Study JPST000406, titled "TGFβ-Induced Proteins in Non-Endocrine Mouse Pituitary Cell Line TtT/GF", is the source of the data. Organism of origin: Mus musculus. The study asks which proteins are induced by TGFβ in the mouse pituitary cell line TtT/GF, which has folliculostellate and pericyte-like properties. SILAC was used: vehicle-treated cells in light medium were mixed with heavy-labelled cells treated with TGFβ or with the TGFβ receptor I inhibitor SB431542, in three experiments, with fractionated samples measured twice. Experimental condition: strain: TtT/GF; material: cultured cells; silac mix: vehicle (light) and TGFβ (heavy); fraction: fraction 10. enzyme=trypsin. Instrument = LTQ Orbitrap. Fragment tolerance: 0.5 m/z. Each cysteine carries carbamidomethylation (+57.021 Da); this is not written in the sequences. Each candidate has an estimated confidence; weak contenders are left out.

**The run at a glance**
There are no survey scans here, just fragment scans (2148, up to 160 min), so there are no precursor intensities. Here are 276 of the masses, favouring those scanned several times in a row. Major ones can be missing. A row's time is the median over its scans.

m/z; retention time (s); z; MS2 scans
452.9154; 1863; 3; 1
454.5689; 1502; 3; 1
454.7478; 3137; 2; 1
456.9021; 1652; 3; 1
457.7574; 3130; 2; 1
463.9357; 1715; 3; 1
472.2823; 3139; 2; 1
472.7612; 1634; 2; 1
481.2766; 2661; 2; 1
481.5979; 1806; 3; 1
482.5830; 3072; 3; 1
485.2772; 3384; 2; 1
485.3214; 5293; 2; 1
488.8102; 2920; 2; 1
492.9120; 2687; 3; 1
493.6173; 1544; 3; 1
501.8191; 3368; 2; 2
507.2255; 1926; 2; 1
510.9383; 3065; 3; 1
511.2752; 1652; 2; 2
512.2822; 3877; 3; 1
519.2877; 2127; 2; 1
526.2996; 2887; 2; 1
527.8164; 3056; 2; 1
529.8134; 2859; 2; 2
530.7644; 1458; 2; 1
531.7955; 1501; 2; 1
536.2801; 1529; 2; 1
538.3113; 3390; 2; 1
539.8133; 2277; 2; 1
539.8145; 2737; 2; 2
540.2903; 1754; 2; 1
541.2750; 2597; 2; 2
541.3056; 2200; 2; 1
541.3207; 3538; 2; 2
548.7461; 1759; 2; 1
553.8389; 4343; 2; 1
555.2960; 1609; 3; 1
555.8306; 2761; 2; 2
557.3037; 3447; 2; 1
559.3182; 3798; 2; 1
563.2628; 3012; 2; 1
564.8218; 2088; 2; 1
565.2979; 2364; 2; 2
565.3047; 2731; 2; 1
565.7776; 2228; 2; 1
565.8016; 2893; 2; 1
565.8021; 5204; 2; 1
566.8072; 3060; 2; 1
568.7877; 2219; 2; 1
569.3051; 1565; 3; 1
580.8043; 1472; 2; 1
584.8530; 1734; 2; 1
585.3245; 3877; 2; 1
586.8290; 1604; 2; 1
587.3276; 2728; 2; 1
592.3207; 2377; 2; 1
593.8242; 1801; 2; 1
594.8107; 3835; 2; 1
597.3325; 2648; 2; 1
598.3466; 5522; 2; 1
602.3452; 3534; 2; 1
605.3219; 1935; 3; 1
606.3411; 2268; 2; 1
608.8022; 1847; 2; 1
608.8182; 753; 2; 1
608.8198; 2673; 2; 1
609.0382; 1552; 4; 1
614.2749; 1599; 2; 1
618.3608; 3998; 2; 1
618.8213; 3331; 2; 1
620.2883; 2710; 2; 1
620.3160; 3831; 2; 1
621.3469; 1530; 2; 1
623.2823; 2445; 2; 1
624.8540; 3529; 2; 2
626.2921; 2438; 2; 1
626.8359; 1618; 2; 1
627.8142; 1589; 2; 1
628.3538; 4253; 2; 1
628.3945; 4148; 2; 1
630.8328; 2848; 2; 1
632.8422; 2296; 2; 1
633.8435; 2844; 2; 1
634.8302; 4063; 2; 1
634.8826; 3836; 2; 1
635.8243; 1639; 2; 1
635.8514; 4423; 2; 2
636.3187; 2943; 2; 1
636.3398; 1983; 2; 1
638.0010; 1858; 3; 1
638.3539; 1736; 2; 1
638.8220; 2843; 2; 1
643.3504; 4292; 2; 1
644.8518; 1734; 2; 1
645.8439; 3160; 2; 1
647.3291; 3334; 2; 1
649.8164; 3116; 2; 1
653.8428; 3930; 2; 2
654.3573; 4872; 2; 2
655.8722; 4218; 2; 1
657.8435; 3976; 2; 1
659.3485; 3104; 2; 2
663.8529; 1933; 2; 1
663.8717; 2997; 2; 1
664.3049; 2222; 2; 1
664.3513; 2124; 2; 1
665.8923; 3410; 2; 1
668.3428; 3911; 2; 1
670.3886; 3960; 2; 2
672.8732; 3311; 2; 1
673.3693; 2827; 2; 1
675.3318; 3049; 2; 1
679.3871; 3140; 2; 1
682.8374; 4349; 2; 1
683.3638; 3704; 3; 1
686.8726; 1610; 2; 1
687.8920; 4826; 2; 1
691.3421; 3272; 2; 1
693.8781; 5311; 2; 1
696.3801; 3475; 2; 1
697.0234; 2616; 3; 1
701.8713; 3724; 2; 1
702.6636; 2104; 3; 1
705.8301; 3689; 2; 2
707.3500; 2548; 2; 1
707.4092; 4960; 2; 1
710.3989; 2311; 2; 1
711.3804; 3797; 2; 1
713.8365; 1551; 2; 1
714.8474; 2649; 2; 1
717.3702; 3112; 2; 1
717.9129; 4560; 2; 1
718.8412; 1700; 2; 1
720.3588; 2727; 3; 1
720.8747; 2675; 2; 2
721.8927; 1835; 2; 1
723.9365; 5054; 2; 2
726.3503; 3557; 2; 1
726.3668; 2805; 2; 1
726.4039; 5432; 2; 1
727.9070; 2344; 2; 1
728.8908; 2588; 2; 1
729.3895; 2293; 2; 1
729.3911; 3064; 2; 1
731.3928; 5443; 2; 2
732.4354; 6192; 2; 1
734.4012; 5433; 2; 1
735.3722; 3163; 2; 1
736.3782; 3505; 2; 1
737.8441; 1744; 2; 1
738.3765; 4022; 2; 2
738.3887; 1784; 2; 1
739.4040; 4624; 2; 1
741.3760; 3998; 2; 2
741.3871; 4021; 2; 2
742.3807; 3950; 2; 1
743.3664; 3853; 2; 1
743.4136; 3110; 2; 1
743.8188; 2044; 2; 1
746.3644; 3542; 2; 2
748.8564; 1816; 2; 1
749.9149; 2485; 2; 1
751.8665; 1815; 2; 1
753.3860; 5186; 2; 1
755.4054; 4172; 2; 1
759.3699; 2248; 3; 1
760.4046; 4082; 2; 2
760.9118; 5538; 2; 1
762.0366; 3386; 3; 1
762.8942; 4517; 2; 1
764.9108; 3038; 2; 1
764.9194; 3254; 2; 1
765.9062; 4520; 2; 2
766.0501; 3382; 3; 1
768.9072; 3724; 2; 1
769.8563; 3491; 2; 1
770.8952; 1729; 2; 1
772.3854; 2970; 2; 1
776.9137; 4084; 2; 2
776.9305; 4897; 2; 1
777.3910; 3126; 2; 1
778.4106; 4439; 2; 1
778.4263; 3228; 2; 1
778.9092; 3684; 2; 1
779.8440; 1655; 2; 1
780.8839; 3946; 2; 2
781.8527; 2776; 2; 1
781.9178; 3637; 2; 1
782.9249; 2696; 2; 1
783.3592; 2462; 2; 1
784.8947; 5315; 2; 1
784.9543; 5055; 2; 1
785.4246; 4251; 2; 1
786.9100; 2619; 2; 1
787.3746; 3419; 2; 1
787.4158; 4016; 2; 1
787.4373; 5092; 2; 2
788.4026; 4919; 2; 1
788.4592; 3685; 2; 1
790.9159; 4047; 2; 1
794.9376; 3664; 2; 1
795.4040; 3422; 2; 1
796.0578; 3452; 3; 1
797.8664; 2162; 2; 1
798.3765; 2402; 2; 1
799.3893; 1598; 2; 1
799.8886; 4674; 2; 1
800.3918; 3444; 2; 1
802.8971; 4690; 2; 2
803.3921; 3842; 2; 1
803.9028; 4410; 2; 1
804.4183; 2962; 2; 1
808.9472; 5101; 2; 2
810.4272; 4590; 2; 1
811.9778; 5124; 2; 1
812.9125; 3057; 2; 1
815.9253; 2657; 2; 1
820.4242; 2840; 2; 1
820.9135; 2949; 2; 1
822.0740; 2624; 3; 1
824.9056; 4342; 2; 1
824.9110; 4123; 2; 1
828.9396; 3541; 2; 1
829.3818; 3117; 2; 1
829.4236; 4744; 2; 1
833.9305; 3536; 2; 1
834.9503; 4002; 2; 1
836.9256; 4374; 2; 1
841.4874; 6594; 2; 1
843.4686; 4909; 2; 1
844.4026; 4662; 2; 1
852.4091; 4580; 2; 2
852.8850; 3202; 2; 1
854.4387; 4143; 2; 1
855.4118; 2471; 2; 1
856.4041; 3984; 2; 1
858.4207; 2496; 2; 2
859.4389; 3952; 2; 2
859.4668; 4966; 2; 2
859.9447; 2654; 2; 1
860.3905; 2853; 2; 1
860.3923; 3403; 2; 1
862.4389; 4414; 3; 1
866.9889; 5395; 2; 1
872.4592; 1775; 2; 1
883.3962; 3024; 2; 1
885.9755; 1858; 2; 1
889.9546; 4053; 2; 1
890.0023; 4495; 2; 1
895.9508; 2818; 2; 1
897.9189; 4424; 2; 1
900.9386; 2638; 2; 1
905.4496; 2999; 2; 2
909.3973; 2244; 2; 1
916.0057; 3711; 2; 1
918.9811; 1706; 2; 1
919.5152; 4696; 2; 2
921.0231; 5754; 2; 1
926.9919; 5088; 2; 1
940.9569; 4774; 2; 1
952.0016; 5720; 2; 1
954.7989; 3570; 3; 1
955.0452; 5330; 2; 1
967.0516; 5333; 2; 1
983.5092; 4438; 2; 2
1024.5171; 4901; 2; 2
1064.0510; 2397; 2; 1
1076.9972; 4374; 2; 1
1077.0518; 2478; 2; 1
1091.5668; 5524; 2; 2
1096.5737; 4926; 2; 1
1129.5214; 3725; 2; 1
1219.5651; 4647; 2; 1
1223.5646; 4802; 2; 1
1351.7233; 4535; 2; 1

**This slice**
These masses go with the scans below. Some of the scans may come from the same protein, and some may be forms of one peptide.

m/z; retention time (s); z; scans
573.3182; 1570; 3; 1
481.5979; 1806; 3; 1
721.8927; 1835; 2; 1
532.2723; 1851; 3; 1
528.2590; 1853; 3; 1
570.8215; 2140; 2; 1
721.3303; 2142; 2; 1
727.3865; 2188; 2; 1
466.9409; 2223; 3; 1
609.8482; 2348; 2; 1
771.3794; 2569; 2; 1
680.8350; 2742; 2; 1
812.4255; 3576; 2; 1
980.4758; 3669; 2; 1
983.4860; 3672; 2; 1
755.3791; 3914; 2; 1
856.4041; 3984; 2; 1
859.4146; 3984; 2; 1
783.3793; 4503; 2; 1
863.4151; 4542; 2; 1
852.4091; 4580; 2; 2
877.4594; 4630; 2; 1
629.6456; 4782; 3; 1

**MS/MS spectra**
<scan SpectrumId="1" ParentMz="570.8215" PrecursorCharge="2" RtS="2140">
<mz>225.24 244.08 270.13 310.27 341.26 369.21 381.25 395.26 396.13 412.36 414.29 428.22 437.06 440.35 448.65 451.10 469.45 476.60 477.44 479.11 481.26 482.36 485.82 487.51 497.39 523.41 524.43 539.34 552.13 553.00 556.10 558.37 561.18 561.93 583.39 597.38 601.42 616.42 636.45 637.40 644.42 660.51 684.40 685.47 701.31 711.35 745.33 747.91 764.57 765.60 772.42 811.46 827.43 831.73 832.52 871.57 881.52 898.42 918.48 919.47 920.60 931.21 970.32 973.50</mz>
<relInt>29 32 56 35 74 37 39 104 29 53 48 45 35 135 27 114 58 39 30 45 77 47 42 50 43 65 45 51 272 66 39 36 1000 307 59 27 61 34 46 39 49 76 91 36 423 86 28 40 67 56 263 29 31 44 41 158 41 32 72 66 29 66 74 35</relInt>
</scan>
Matches:
#1 LGSHSTARRR - highly likely
Matched peaks: 395.26: b4 | 396.13: b4 M+1 | 469.45: y3-H2O | 487.51: y3 | 558.37: y4 | 561.93: p-H2O++ | 583.39: b6

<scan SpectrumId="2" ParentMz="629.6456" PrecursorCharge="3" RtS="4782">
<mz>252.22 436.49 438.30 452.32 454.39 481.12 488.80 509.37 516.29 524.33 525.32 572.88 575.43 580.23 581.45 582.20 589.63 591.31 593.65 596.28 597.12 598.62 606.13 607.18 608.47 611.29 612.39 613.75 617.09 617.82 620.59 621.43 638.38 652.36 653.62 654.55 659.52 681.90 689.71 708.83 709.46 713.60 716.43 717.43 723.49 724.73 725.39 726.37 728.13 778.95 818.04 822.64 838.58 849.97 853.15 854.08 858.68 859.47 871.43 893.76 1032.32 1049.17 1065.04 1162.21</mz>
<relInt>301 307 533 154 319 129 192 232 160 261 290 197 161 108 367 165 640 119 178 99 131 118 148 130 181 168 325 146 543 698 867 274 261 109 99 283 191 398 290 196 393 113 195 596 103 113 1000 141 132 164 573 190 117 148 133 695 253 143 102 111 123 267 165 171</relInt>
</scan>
Matches:
#1 AVCM(ox)LSNTTAIAEAWAR(+6) - highly likely
#2 AVCMLSNTTAIAEAW(ox)AR(+6) - less likely
The site of the modification is ambiguous.
Matched peaks (top candidate): 252.22: y2 | 438.30: y3 | 488.80: b9-H2O++ or y9-H2O++ | 509.37: y4 | 524.33: b10-H2O++ | 589.63: b11++ | 591.31: b5 | 638.38: y5 | 709.46: y6 | 716.43: b14-H2O++ | 725.39: b14++ | 778.95: y14++ | 822.64: y7 | 854.08: b16++

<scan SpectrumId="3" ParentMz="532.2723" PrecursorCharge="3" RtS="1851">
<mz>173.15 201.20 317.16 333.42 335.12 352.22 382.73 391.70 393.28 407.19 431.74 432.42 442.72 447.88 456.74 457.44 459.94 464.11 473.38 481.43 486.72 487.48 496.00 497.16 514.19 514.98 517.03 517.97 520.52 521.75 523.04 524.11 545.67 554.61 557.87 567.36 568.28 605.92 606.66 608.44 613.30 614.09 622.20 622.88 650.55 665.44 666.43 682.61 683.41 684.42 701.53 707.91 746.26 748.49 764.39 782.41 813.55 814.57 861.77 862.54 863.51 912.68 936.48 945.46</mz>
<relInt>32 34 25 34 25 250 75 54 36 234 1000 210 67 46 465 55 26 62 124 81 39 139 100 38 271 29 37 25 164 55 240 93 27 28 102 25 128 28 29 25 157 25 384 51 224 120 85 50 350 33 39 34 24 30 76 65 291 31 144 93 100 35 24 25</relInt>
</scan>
Matches:
#1 R(+6)GPGLYYVDSEGNR(+6) - almost certain
Matched peaks: 317.16: b3 | 352.22: y3 | 407.19: b7++ | 456.74: b8++ | 473.38: y8++ | 481.43: y4 | 487.48: b5 | 514.19: b9++ | 557.87: b10++ | 568.28: y5 | 622.20: b11++ | 650.55: b6 | 665.44: y6-H2O | 683.41: y6 | 684.42: y6 M+1 | 782.41: y7 | 813.55: b7 | 814.57: b7 M+1 | 912.68: b8 | 945.46: y8

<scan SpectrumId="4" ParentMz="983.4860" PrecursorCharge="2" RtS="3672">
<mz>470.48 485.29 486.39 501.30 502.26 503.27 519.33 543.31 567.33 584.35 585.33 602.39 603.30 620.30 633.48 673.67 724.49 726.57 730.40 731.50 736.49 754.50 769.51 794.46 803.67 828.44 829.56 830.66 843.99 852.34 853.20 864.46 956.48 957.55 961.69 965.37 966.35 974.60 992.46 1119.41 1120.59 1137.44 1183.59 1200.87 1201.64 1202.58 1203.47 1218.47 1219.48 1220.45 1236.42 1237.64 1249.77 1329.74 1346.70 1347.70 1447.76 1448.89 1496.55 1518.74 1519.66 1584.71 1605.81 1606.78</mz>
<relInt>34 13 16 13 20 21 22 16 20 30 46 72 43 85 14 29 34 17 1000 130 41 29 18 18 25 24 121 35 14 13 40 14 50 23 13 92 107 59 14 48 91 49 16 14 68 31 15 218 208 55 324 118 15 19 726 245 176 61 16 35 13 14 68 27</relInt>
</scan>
Matches:
#1 FNVSATPEQYVPYSTTR(+6) - almost certain
Matched peaks: 470.48: y4 | 501.30: b5-H2O | 502.26: b5-NH3 | 519.33: b5 | 602.39: b6-H2O | 620.30: b6 | 724.49: y12++ | 730.40: y6 | 731.50: y6 M+1 | 803.67: y14++ | 828.44: b8-H2O | 829.56: y7 | 830.66: y7 M+1 | 853.20: y15++ | 956.48: b9-H2O | 1119.41: b10-H2O | 1120.59: y9 | 1137.44: b10 | 1218.47: b11-H2O | 1219.48: b11-H2O M+1 | 1236.42: b11 | 1346.70: y11 | 1347.70: y11 M+1 | 1447.76: y12 | 1448.89: y12 M+1 | 1518.74: y13 | 1519.66: y13 M+1 | 1605.81: y14 | 1606.78: y14 M+1

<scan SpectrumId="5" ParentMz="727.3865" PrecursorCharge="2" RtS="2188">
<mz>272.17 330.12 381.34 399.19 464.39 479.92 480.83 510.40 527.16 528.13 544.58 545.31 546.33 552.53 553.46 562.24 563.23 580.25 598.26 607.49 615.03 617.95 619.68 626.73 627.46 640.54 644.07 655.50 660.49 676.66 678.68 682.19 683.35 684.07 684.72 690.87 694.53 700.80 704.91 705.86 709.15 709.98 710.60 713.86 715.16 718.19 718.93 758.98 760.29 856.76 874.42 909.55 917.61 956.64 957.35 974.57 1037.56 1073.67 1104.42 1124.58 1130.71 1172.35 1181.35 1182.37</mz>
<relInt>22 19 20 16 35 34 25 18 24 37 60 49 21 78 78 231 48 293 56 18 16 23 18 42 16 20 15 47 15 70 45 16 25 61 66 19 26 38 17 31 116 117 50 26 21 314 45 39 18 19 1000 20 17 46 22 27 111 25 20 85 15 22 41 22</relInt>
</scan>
Matches:
#1 SNQSYPTPVVVEK(+6) - almost certain
Matched peaks: 330.12: b3 | 381.34: y3 | 562.24: b5-H2O | 580.25: b5 | 718.19: p-H2O++ | 874.42: y8 | 957.35: b9-NH3 | 974.57: b9 | 1037.56: y9 | 1124.58: y10

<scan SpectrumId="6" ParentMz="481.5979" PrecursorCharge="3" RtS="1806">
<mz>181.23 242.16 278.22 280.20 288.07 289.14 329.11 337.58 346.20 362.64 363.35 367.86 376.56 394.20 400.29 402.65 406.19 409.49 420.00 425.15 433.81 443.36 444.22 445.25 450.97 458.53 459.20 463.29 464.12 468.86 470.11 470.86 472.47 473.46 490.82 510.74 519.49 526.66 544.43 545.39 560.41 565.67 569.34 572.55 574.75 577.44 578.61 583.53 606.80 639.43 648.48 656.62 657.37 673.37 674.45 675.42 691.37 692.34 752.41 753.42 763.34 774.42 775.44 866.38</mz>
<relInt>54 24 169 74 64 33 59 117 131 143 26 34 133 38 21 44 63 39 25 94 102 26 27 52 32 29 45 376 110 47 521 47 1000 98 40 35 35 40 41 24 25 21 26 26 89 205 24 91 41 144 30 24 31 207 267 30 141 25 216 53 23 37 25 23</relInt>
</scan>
Matches:
#1 FK(+6)EDLLNNGQPR(+6) - almost certain
Matched peaks: 181.23: y1 | 278.22: y2 | 346.20: y6++ | 376.56: b6++ | 406.19: y3 | 425.15: b7-H2O++ or b7-NH3++ | 433.81: b7++ | 463.29: y4 | 464.12: y4 M+1 | 490.82: b8++ | 519.49: b9++ | 574.75: b10-H2O++ or b10-NH3++ | 577.44: y5 | 578.61: y5 M+1 | 583.53: b10++ | 639.43: b5 | 648.48: y11++ | 674.45: y6-NH3 | 675.42: y6-NH3 M+1 | 691.37: y6 | 692.34: y6 M+1 | 752.41: b6 | 753.42: b6 M+1 | 866.38: b7

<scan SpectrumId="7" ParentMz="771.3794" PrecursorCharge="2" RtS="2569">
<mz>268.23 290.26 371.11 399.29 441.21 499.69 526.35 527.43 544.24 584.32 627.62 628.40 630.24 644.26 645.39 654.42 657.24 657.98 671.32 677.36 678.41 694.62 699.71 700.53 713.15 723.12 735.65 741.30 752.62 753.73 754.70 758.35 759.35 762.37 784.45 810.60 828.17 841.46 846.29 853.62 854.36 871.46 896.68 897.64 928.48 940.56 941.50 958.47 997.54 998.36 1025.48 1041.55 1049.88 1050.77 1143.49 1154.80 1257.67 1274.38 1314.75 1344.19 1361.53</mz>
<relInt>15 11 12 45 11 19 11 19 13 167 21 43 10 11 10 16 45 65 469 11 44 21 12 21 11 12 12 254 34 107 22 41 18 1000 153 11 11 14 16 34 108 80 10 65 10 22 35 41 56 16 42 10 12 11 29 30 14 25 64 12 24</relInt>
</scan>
Matches:
#1 QVCEQLISGQMSR(+6) - almost certain
Matched peaks: 399.29: y3 | 584.32: y5 | 628.40: b5-NH3 | 657.98: y11++ | 671.32: y6 | 741.30: b6-NH3 | 758.35: b6 | 759.35: b6 M+1 | 762.37: p-H2O++ | 784.45: y7 | 853.62: b7-H2O | 854.36: b7-NH3 | 871.46: b7 | 897.64: y8 | 940.56: b8-H2O | 941.50: b8-NH3 | 958.47: b8 | 997.54: b9-H2O | 998.36: b9-H2O M+1 | 1025.48: y9 | 1143.49: b10 | 1154.80: y10 | 1314.75: y11 | 1361.53: b12

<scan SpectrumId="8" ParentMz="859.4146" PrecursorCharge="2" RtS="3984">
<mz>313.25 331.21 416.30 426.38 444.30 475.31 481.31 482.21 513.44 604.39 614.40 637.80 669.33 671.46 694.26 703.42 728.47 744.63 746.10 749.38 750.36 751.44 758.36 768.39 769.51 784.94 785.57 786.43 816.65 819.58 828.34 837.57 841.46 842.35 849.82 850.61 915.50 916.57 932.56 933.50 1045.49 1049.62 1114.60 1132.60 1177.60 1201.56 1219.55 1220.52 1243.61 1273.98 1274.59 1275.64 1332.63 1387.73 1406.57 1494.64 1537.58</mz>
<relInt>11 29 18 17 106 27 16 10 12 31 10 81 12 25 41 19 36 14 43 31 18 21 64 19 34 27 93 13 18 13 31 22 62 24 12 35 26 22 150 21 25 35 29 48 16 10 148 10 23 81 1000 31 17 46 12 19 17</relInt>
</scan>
Matches:
#1 TTQIPQWCVEYMR(+6) - almost certain
Matched peaks: 313.25: b3-H2O | 331.21: b3 | 444.30: b4 | 475.31: y3 | 604.39: y4 | 637.80: y9++ | 703.42: y5 | 749.38: y11-H2O++ | 758.36: y11++ | 837.57: b7-H2O | 850.61: p-H2O++ | 1049.62: y7 | 1114.60: b9 | 1243.61: b10 | 1274.59: y9 | 1275.64: y9 M+1 | 1387.73: y10

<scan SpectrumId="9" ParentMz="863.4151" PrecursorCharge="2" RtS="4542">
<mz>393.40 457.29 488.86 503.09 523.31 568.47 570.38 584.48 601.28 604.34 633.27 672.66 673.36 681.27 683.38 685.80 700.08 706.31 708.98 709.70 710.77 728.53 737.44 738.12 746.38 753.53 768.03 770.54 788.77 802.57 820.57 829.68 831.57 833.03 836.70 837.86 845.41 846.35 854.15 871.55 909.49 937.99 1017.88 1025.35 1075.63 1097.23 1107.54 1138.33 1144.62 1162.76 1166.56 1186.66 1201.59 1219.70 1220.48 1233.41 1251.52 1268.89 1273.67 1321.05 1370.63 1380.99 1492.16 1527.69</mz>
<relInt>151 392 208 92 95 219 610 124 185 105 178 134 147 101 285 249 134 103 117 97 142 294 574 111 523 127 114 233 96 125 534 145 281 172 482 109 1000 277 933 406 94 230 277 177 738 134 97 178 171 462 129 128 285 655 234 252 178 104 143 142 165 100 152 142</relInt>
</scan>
Matches:
#1 SFGGGTGSGFTSLLM(ox)ER(+6) - almost certain
Matched peaks: 457.29: y3 | 570.38: y4 | 633.27: b8-H2O | 683.38: y5 | 737.44: y15-H2O++ | 746.38: y15++ | 770.54: y6 | 854.15: p-H2O++ | 871.55: y7 | 1075.63: y9 | 1144.62: y10-H2O | 1162.76: y10 | 1219.70: y11 | 1527.69: b16-H2O

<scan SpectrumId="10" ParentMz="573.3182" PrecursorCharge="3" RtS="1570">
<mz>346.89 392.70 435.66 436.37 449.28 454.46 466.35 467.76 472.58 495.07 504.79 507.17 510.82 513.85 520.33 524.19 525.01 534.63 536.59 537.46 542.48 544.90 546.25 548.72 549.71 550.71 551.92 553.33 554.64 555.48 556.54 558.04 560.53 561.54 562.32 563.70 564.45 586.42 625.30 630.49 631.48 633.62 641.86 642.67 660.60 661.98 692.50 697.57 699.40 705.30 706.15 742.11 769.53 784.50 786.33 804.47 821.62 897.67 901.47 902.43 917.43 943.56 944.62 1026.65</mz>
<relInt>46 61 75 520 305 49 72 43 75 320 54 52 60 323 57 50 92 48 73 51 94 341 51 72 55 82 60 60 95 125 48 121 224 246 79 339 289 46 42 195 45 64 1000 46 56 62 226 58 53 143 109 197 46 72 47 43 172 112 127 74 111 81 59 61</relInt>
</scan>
Matches:
#1 R(+6)PLEQPGLEQQPSAR(+6) - almost certain
Matched peaks: 436.37: y4 | 449.28: b8++ | 513.85: b9++ | 544.90: y10++ | 564.45: y5 | 630.49: b5 | 631.48: b5 M+1 | 641.86: b11++ | 692.50: y6 | 784.50: b7 | 821.62: y7 | 897.67: b8 | 1026.65: b9

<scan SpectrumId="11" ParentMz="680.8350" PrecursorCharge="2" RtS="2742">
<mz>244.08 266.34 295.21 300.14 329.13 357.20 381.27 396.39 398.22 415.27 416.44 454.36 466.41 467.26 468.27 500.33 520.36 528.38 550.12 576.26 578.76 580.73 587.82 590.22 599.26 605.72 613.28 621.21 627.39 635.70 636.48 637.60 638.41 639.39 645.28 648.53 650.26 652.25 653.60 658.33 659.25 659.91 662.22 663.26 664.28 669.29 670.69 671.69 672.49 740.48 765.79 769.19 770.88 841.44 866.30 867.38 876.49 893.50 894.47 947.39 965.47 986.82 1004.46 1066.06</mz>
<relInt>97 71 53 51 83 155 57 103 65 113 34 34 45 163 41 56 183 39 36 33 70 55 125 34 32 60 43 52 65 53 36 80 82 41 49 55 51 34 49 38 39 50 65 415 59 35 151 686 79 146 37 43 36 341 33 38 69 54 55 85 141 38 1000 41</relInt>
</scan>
Matches:
#1 DAGIYTCIATNR(+6) - almost certain
Matched peaks: 244.08: b3 | 295.21: y2 | 329.13: a4 | 357.20: b4 | 396.39: y3 | 467.26: y4 | 468.27: y4 M+1 | 520.36: b5 | 587.82: y10++ | 621.21: b6 | 671.69: p-H2O++ | 740.48: y6 | 841.44: y7 | 876.49: b8-H2O | 894.47: b8 | 947.39: b9-H2O | 965.47: b9 | 1004.46: y8

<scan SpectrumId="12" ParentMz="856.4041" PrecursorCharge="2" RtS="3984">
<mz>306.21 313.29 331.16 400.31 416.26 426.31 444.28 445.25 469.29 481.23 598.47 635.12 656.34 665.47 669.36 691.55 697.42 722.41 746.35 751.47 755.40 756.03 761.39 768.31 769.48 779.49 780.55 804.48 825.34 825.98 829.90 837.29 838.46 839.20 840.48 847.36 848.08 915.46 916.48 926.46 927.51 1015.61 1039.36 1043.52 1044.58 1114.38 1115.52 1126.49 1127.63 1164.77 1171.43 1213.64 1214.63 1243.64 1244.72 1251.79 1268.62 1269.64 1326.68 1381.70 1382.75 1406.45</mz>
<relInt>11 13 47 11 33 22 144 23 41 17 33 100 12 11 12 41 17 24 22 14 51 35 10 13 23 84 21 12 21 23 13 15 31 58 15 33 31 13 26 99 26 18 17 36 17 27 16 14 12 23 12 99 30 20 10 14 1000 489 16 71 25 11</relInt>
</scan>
Relative to scan 8, this peptide measures about 6.02 Da lighter. Shared peaks include that scan's b3, b4 and b10. Shifted by that mass: scan 8's y3 to 469.29, y4 to 598.47, y5 to 697.42, y7 to 1043.52, y9 to 1268.62.
Matches:
#1 TTQIPQWCVEYMR - almost certain
Matched peaks: 306.21: y2 | 331.16: b3 | 416.26: a4 | 426.31: b4-H2O | 444.28: b4 | 445.25: b4 M+1 | 469.29: y3 | 598.47: y4 | 635.12: y9++ | 691.55: y10++ | 697.42: y5 | 746.35: y11-H2O++ | 755.40: y11++ | 838.46: b7-NH3 | 847.36: p-H2O++ | 1043.52: y7 | 1044.58: y7 M+1 | 1243.64: b10 | 1244.72: b10 M+1 | 1268.62: y9 | 1269.64: y9 M+1 | 1381.70: y10 | 1382.75: y10 M+1

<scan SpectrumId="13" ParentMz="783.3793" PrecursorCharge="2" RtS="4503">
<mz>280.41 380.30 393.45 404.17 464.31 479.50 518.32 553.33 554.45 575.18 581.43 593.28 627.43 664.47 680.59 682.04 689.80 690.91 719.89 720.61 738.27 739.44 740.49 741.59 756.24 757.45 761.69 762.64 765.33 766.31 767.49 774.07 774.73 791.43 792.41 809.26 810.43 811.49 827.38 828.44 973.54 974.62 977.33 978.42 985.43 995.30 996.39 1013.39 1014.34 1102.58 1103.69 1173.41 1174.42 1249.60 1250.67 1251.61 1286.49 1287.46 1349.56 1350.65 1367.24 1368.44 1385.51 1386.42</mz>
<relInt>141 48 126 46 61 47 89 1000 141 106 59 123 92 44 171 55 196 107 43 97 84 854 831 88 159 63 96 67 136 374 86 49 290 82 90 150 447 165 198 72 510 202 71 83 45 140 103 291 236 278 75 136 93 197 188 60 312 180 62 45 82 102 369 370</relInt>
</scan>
Matches:
#1 STQFEYAWCLVR(+6) - almost certain
Matched peaks: 464.31: b4 | 553.33: y4 | 554.45: y4 M+1 | 575.18: b5-H2O | 593.28: b5 | 689.80: y10++ | 738.27: b6-H2O | 739.44: y5 | 756.24: b6 | 792.41: y6-H2O | 809.26: b7-H2O | 810.43: y6 | 811.49: y6 M+1 | 827.38: b7 | 828.44: b7 M+1 | 973.54: y7 | 974.62: y7 M+1 | 985.43: a8 | 1013.39: b8 | 1014.34: b8 M+1 | 1102.58: y8 | 1103.69: y8 M+1 | 1173.41: b9 | 1174.42: b9 M+1 | 1249.60: y9 | 1250.67: y9 M+1 | 1286.49: b10 | 1287.46: b10 M+1 | 1385.51: b11 | 1386.42: b11 M+1

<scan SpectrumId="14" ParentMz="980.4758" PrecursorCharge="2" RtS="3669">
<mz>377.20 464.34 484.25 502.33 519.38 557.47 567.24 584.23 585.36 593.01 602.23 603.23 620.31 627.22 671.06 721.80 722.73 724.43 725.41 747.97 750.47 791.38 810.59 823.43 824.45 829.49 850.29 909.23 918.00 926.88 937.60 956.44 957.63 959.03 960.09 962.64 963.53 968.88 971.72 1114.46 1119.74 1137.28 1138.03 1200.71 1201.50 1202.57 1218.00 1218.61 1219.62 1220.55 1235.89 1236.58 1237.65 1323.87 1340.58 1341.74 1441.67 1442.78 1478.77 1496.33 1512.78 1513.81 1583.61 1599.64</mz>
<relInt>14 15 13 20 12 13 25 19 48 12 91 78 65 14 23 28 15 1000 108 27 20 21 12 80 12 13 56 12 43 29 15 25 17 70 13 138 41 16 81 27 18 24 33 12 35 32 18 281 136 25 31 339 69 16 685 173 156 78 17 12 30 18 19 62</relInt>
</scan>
Against scan 4, the neutral mass is about 6.02 Da lighter. Shared peaks include that scan's b6 and b11. Shifted by that mass: that scan's y6 to 724.43, y7 to 823.43, y9 to 1114.46, y11 to 1340.58, y12 to 1441.67.
Matches:
#1 FNVSATPEQYVPYSTTR - almost certain
Matched peaks: 377.20: y3 | 502.33: b5-NH3 | 602.23: b6-H2O | 620.31: b6 | 671.06: y11++ | 724.43: y6 | 725.41: y6 M+1 | 747.97: y13-H2O++ | 791.38: y14-H2O++ | 823.43: y7 | 824.45: y7 M+1 | 956.44: b9-H2O | 957.63: b9-H2O M+1 | 971.72: p-H2O++ | 1114.46: y9 | 1218.61: b11-H2O | 1219.62: b11-H2O M+1 | 1236.58: b11 | 1237.65: b11 M+1 | 1340.58: y11 | 1341.74: y11 M+1 | 1441.67: y12 | 1442.78: y12 M+1 | 1512.78: y13 | 1513.81: y13 M+1 | 1599.64: y14

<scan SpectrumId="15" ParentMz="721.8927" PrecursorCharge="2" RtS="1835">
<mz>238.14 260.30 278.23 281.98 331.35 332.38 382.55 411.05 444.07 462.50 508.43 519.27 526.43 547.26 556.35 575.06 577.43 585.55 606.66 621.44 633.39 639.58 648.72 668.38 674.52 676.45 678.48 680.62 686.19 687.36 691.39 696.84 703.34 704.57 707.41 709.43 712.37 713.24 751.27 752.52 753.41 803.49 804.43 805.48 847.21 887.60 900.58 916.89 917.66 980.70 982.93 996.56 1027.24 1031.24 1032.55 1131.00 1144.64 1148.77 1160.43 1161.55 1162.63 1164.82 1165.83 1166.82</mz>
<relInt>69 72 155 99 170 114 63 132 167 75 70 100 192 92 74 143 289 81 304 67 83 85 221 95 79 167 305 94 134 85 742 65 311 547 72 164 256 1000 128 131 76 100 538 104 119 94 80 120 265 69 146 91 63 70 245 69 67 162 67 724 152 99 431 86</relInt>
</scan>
The same neutral mass as scan 6, in a different charge state and at about the same time. Shared peaks include that scan's b6, y2, y5, y6 and y11++.
Matches:
#1 FK(+6)EDLLNNGQPR(+6) - almost certain
Matched peaks: 260.30: y2-H2O | 278.23: y2 | 281.98: b2 | 411.05: b3 | 508.43: b4-H2O | 526.43: b4 | 577.43: y5 | 621.44: b5-H2O | 639.58: b5 or y11-H2O++ | 648.72: y11++ | 674.52: y6-NH3 | 691.39: y6 | 713.24: p-H2O++ | 752.52: b6 | 753.41: b6 M+1 | 804.43: y7 | 805.48: y7 M+1 | 900.58: y8-NH3 | 917.66: y8 | 980.70: b8 | 1032.55: y9 | 1144.64: y10-NH3 | 1161.55: y10 | 1162.63: y10 M+1 | 1165.83: b10 | 1166.82: b10 M+1

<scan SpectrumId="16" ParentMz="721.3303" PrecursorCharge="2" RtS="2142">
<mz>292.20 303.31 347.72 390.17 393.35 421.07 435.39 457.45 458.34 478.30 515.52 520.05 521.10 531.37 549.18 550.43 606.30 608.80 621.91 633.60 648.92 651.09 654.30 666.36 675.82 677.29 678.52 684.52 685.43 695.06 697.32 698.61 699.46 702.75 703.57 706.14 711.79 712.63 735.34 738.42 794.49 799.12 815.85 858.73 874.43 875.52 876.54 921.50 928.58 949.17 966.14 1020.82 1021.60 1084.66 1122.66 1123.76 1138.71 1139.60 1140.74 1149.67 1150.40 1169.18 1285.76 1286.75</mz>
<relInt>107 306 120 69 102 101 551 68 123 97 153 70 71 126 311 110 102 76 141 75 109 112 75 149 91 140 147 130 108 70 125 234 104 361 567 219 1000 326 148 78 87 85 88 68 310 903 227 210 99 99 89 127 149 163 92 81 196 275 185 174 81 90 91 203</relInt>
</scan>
Matches:
#1 TGCTFPEK(+6)PDFH - almost certain
Matched peaks: 303.31: y2 | 390.17: y6++ | 515.52: y4 | 549.18: b5-H2O | 633.60: y10-H2O++ | 858.73: y7-NH3 | 875.52: y7 | 876.54: y7 M+1 | 1122.66: b10-NH3 | 1139.60: b10 | 1140.74: b10 M+1 | 1286.75: b11

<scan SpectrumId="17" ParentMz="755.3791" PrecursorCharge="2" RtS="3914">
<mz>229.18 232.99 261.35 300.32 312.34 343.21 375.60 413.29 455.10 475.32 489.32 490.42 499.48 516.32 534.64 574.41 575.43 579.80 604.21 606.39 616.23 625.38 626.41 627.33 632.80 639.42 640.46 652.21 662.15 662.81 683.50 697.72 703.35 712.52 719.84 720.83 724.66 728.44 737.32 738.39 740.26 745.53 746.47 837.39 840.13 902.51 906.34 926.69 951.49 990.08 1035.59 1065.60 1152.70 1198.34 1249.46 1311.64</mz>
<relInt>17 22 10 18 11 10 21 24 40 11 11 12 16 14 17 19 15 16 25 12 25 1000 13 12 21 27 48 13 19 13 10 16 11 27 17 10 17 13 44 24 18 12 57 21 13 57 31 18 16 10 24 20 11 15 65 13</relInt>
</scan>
Matches:
#1 FLPSYQAVEYMR(+6) - almost certain
Matched peaks: 232.99: a2 | 604.21: y4 | 625.38: y10++ | 746.47: p-H2O++ | 902.51: y7 | 906.34: b8 | 1035.59: b9 | 1065.60: y8 | 1249.46: y10

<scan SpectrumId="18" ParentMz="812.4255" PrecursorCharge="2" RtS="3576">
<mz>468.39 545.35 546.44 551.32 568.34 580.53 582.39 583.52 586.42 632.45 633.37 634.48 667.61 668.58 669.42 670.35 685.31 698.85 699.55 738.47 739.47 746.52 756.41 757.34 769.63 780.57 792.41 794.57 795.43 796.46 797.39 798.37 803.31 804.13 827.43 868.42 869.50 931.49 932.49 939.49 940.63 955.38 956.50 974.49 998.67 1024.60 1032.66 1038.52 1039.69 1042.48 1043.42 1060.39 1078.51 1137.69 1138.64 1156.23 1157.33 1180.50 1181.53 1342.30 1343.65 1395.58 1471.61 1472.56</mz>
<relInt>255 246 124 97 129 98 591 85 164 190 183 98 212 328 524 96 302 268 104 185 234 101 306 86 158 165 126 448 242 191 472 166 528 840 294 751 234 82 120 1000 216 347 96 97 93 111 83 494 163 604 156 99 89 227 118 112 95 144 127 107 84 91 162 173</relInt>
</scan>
Matches:
#1 TNLSAVVAAQSNWEK(+6) - almost certain
Matched peaks: 468.39: y3 | 568.34: b6-H2O | 582.39: y4 | 583.52: y4 M+1 | 586.42: b6 | 669.42: y5 | 670.35: y5 M+1 | 685.31: b7 | 738.47: b8-H2O | 739.47: b8-NH3 | 756.41: b8 | 757.34: b8 M+1 | 797.39: y6 | 798.37: y6 M+1 | 803.31: p-H2O++ | 827.43: b9 | 868.42: y7 | 869.50: y7 M+1 | 939.49: y8 | 940.63: y8 M+1 | 955.38: b10 | 956.50: b10 M+1 | 1024.60: b11-H2O | 1038.52: y9 | 1039.69: y9 M+1 | 1042.48: b11 | 1043.42: b11 M+1 | 1137.69: y10 | 1471.61: b14 | 1472.56: b14 M+1

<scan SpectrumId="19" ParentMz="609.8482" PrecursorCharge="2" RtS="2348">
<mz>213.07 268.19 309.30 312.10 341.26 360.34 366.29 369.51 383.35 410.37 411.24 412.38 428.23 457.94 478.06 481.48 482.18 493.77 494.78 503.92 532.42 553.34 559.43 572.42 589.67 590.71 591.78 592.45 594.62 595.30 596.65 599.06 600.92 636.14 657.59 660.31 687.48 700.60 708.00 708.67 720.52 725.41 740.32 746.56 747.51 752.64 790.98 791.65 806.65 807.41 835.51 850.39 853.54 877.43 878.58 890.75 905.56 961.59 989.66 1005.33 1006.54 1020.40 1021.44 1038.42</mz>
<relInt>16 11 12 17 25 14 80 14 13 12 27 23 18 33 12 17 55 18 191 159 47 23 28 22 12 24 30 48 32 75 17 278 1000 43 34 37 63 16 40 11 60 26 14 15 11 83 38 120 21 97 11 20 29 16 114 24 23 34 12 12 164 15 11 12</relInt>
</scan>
Matches:
#1 QEAVALLQGQR(+6) - almost certain
Matched peaks: 366.29: y3 | 411.24: b4-NH3 | 482.18: b5-NH3 | 595.30: b6-NH3 | 600.92: p-H2O++ | 720.52: y6 | 725.41: b7 | 791.65: y7 | 853.54: b8 | 890.75: y8 | 961.59: y9

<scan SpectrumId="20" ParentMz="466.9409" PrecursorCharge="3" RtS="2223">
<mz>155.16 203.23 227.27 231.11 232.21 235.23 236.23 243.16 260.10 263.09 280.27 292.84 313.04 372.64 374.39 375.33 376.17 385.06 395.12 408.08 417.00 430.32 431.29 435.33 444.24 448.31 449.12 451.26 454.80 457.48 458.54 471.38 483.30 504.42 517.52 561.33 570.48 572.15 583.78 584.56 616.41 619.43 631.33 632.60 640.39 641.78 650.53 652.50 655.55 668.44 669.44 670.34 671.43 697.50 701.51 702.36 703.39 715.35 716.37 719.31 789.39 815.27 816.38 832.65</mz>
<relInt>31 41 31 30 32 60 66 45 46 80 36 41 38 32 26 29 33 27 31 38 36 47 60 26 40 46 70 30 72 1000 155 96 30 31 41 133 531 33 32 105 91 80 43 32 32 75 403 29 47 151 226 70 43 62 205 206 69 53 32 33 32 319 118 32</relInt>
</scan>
Matches:
#1 VCEEIAIIPSK(+6)K(+6) - almost certain
Matched peaks: 232.21: a2 | 260.10: b2 | 374.39: y3 | 471.38: y4 | 561.33: y10-H2O++ | 570.48: y10++ | 584.56: y5 | 631.33: b5 | 650.53: y11++ | 697.50: y6 | 702.36: b6 | 703.39: b6 M+1 | 815.27: b7 | 816.38: b7 M+1

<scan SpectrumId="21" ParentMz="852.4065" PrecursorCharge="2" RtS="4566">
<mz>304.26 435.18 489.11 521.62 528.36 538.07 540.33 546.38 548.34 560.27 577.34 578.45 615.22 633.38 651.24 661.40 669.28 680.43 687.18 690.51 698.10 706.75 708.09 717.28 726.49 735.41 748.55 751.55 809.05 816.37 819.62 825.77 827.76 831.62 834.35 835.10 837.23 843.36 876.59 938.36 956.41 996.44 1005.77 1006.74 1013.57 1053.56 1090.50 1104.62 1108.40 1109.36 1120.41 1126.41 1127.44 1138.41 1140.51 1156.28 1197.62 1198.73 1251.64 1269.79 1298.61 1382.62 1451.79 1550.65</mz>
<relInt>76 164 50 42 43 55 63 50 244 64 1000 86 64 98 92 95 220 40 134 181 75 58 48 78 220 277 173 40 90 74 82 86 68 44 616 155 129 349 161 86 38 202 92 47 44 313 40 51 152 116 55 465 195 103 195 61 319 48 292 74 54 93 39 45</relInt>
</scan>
Relative to scan 9, this peptide measures about 22.02 Da lighter. Moved by the same mass: that scan's y3 to 435.18, y4 to 548.34, y5 to 661.40, y6 to 748.55, y9 to 1053.56.
Matches:
#1 SFGGGTGSGFTSLLMER - almost certain
Matched peaks: 304.26: y2 | 435.18: y3 | 489.11: b6-H2O | 546.38: b7-H2O | 548.34: y4 | 633.38: b8-H2O | 651.24: b8 | 661.40: y5 | 726.49: y15-H2O++ | 735.41: y15++ | 748.55: y6 | 809.05: y16++ | 843.36: p-H2O++ | 938.36: b11-H2O | 956.41: b11 | 996.44: y8 | 1053.56: y9 | 1140.51: y10 | 1197.62: y11 | 1198.73: y11 M+1 | 1251.64: b14-H2O | 1269.79: b14 | 1298.61: y12 | 1382.62: b15-H2O | 1451.79: y15-H2O

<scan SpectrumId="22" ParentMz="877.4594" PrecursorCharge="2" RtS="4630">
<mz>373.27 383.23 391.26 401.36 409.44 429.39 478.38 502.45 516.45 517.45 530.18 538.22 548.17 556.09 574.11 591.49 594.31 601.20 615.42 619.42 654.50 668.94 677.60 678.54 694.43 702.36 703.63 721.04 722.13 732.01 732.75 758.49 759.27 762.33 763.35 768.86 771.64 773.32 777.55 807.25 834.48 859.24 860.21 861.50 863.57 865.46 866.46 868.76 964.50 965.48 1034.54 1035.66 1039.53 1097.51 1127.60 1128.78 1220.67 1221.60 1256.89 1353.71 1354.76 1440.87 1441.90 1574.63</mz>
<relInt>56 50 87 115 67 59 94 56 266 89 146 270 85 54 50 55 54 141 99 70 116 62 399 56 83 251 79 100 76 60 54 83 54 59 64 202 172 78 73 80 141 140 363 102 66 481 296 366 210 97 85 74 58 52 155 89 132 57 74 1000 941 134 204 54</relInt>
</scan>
Matches:
#1 ISLSPEYVYSVSTFR(+6) - almost certain
Matched peaks: 373.27: a4 | 383.23: b4-H2O | 401.36: b4 | 429.39: y3 | 516.45: y4 | 517.45: y4 M+1 | 615.42: y5 | 677.60: y11++ | 702.36: y6 | 721.04: y12++ | 777.55: y13++ | 861.50: a8 | 865.46: y7 | 866.46: y7 M+1 | 868.76: p-H2O++ | 964.50: y8 | 965.48: y8 M+1 | 1034.54: b9-H2O | 1127.60: y9 | 1128.78: y9 M+1 | 1220.67: b11-H2O | 1221.60: b11-H2O M+1 | 1353.71: y11 | 1354.76: y11 M+1 | 1440.87: y12

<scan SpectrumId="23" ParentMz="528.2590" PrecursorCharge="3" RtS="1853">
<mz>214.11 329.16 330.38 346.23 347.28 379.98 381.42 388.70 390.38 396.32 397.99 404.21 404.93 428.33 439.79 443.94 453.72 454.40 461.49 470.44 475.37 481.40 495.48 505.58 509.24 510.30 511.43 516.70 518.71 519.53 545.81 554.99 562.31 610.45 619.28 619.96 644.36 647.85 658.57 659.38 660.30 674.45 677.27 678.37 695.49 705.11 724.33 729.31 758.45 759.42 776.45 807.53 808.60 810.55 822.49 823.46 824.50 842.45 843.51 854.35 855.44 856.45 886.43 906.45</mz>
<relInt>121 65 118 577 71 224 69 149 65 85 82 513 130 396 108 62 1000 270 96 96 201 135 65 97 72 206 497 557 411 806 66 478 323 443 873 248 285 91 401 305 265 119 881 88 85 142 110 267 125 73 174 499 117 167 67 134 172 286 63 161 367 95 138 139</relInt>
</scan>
Matches:
#1 RGPGLYYVDSEGNR - almost certain
Matched peaks: 214.11: b2 | 329.16: y3-NH3 | 346.23: y3 | 388.70: y7++ | 404.21: b7++ | 453.72: b8++ | 470.44: y8++ | 475.37: y4 | 481.40: b5 | 511.43: b9++ | 545.81: b10-H2O++ | 554.99: b10++ | 562.31: y5 | 610.45: b11-H2O++ | 619.28: b11++ | 644.36: b6 | 647.85: b12++ | 677.27: y6 | 678.37: y6 M+1 | 705.11: b13++ or y13-H2O++ | 776.45: y7 | 807.53: b7 | 808.60: b7 M+1 | 906.45: b8

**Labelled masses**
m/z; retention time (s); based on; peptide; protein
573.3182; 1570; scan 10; R(+6)PLEQPGLEQQPSAR(+6); Sorbs3
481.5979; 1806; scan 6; FK(+6)EDLLNNGQPR(+6); Palld
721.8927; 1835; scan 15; FK(+6)EDLLNNGQPR(+6); Palld
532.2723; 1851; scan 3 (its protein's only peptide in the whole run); R(+6)GPGLYYVDSEGNR(+6); Psmb5 (rests on one peptide)
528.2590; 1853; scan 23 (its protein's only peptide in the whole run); RGPGLYYVDSEGNR; Psmb5 (rests on one peptide)
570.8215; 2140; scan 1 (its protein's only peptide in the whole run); LGSHSTARRR; Scaf1 (rests on one peptide)
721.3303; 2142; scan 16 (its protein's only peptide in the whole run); TGCTFPEK(+6)PDFH; Adk (rests on one peptide)
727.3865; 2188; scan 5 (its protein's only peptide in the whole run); SNQSYPTPVVVEK(+6); Rcbtb2 (rests on one peptide)
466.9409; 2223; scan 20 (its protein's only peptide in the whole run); VCEEIAIIPSK(+6)K(+6); Rps17 (rests on one peptide)
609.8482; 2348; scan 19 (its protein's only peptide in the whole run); QEAVALLQGQR(+6); Crk (rests on one peptide)
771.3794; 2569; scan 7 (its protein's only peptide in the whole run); QVCEQLISGQMSR(+6); Col12a1 (rests on one peptide)
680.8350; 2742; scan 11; DAGIYTCIATNR(+6); Palld
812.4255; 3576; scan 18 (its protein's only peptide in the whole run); TNLSAVVAAQSNWEK(+6); Srp72 (rests on one peptide)
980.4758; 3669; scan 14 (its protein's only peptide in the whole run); FNVSATPEQYVPYSTTR; Ndufa12 (rests on one peptide)
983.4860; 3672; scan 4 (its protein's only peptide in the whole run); FNVSATPEQYVPYSTTR(+6); Ndufa12 (rests on one peptide)
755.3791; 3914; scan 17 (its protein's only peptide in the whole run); FLPSYQAVEYMR(+6); Aga (rests on one peptide)
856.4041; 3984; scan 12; TTQIPQWCVEYMR; Dhx15
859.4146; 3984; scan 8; TTQIPQWCVEYMR(+6); Dhx15
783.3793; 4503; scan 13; STQFEYAWCLVR(+6); Fis1
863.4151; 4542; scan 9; SFGGGTGSGFTSLLM(ox)ER(+6); Tuba1a (or a close relative)
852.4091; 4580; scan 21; SFGGGTGSGFTSLLMER; Tuba1a (or a close relative)
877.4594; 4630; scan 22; ISLSPEYVYSVSTFR(+6); Col6a3
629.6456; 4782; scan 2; AVCM(ox)LSNTTAIAEAWAR(+6) (site uncertain); Tuba1a (or a close relative)

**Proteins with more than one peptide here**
- Scans 2, 9 and 21: 2 peptides of Tubulin alpha-1A chain (Tuba1a, P68369). These scans cover residues 140-156 and 374-390 of its 451 residues. Each could also come from a close relative.
- Scans 6, 11 and 15: 2 peptides of Palladin (Palld, Q9ET54). These scans cover residues 922-933 and 1227-1238 of its 1408 residues.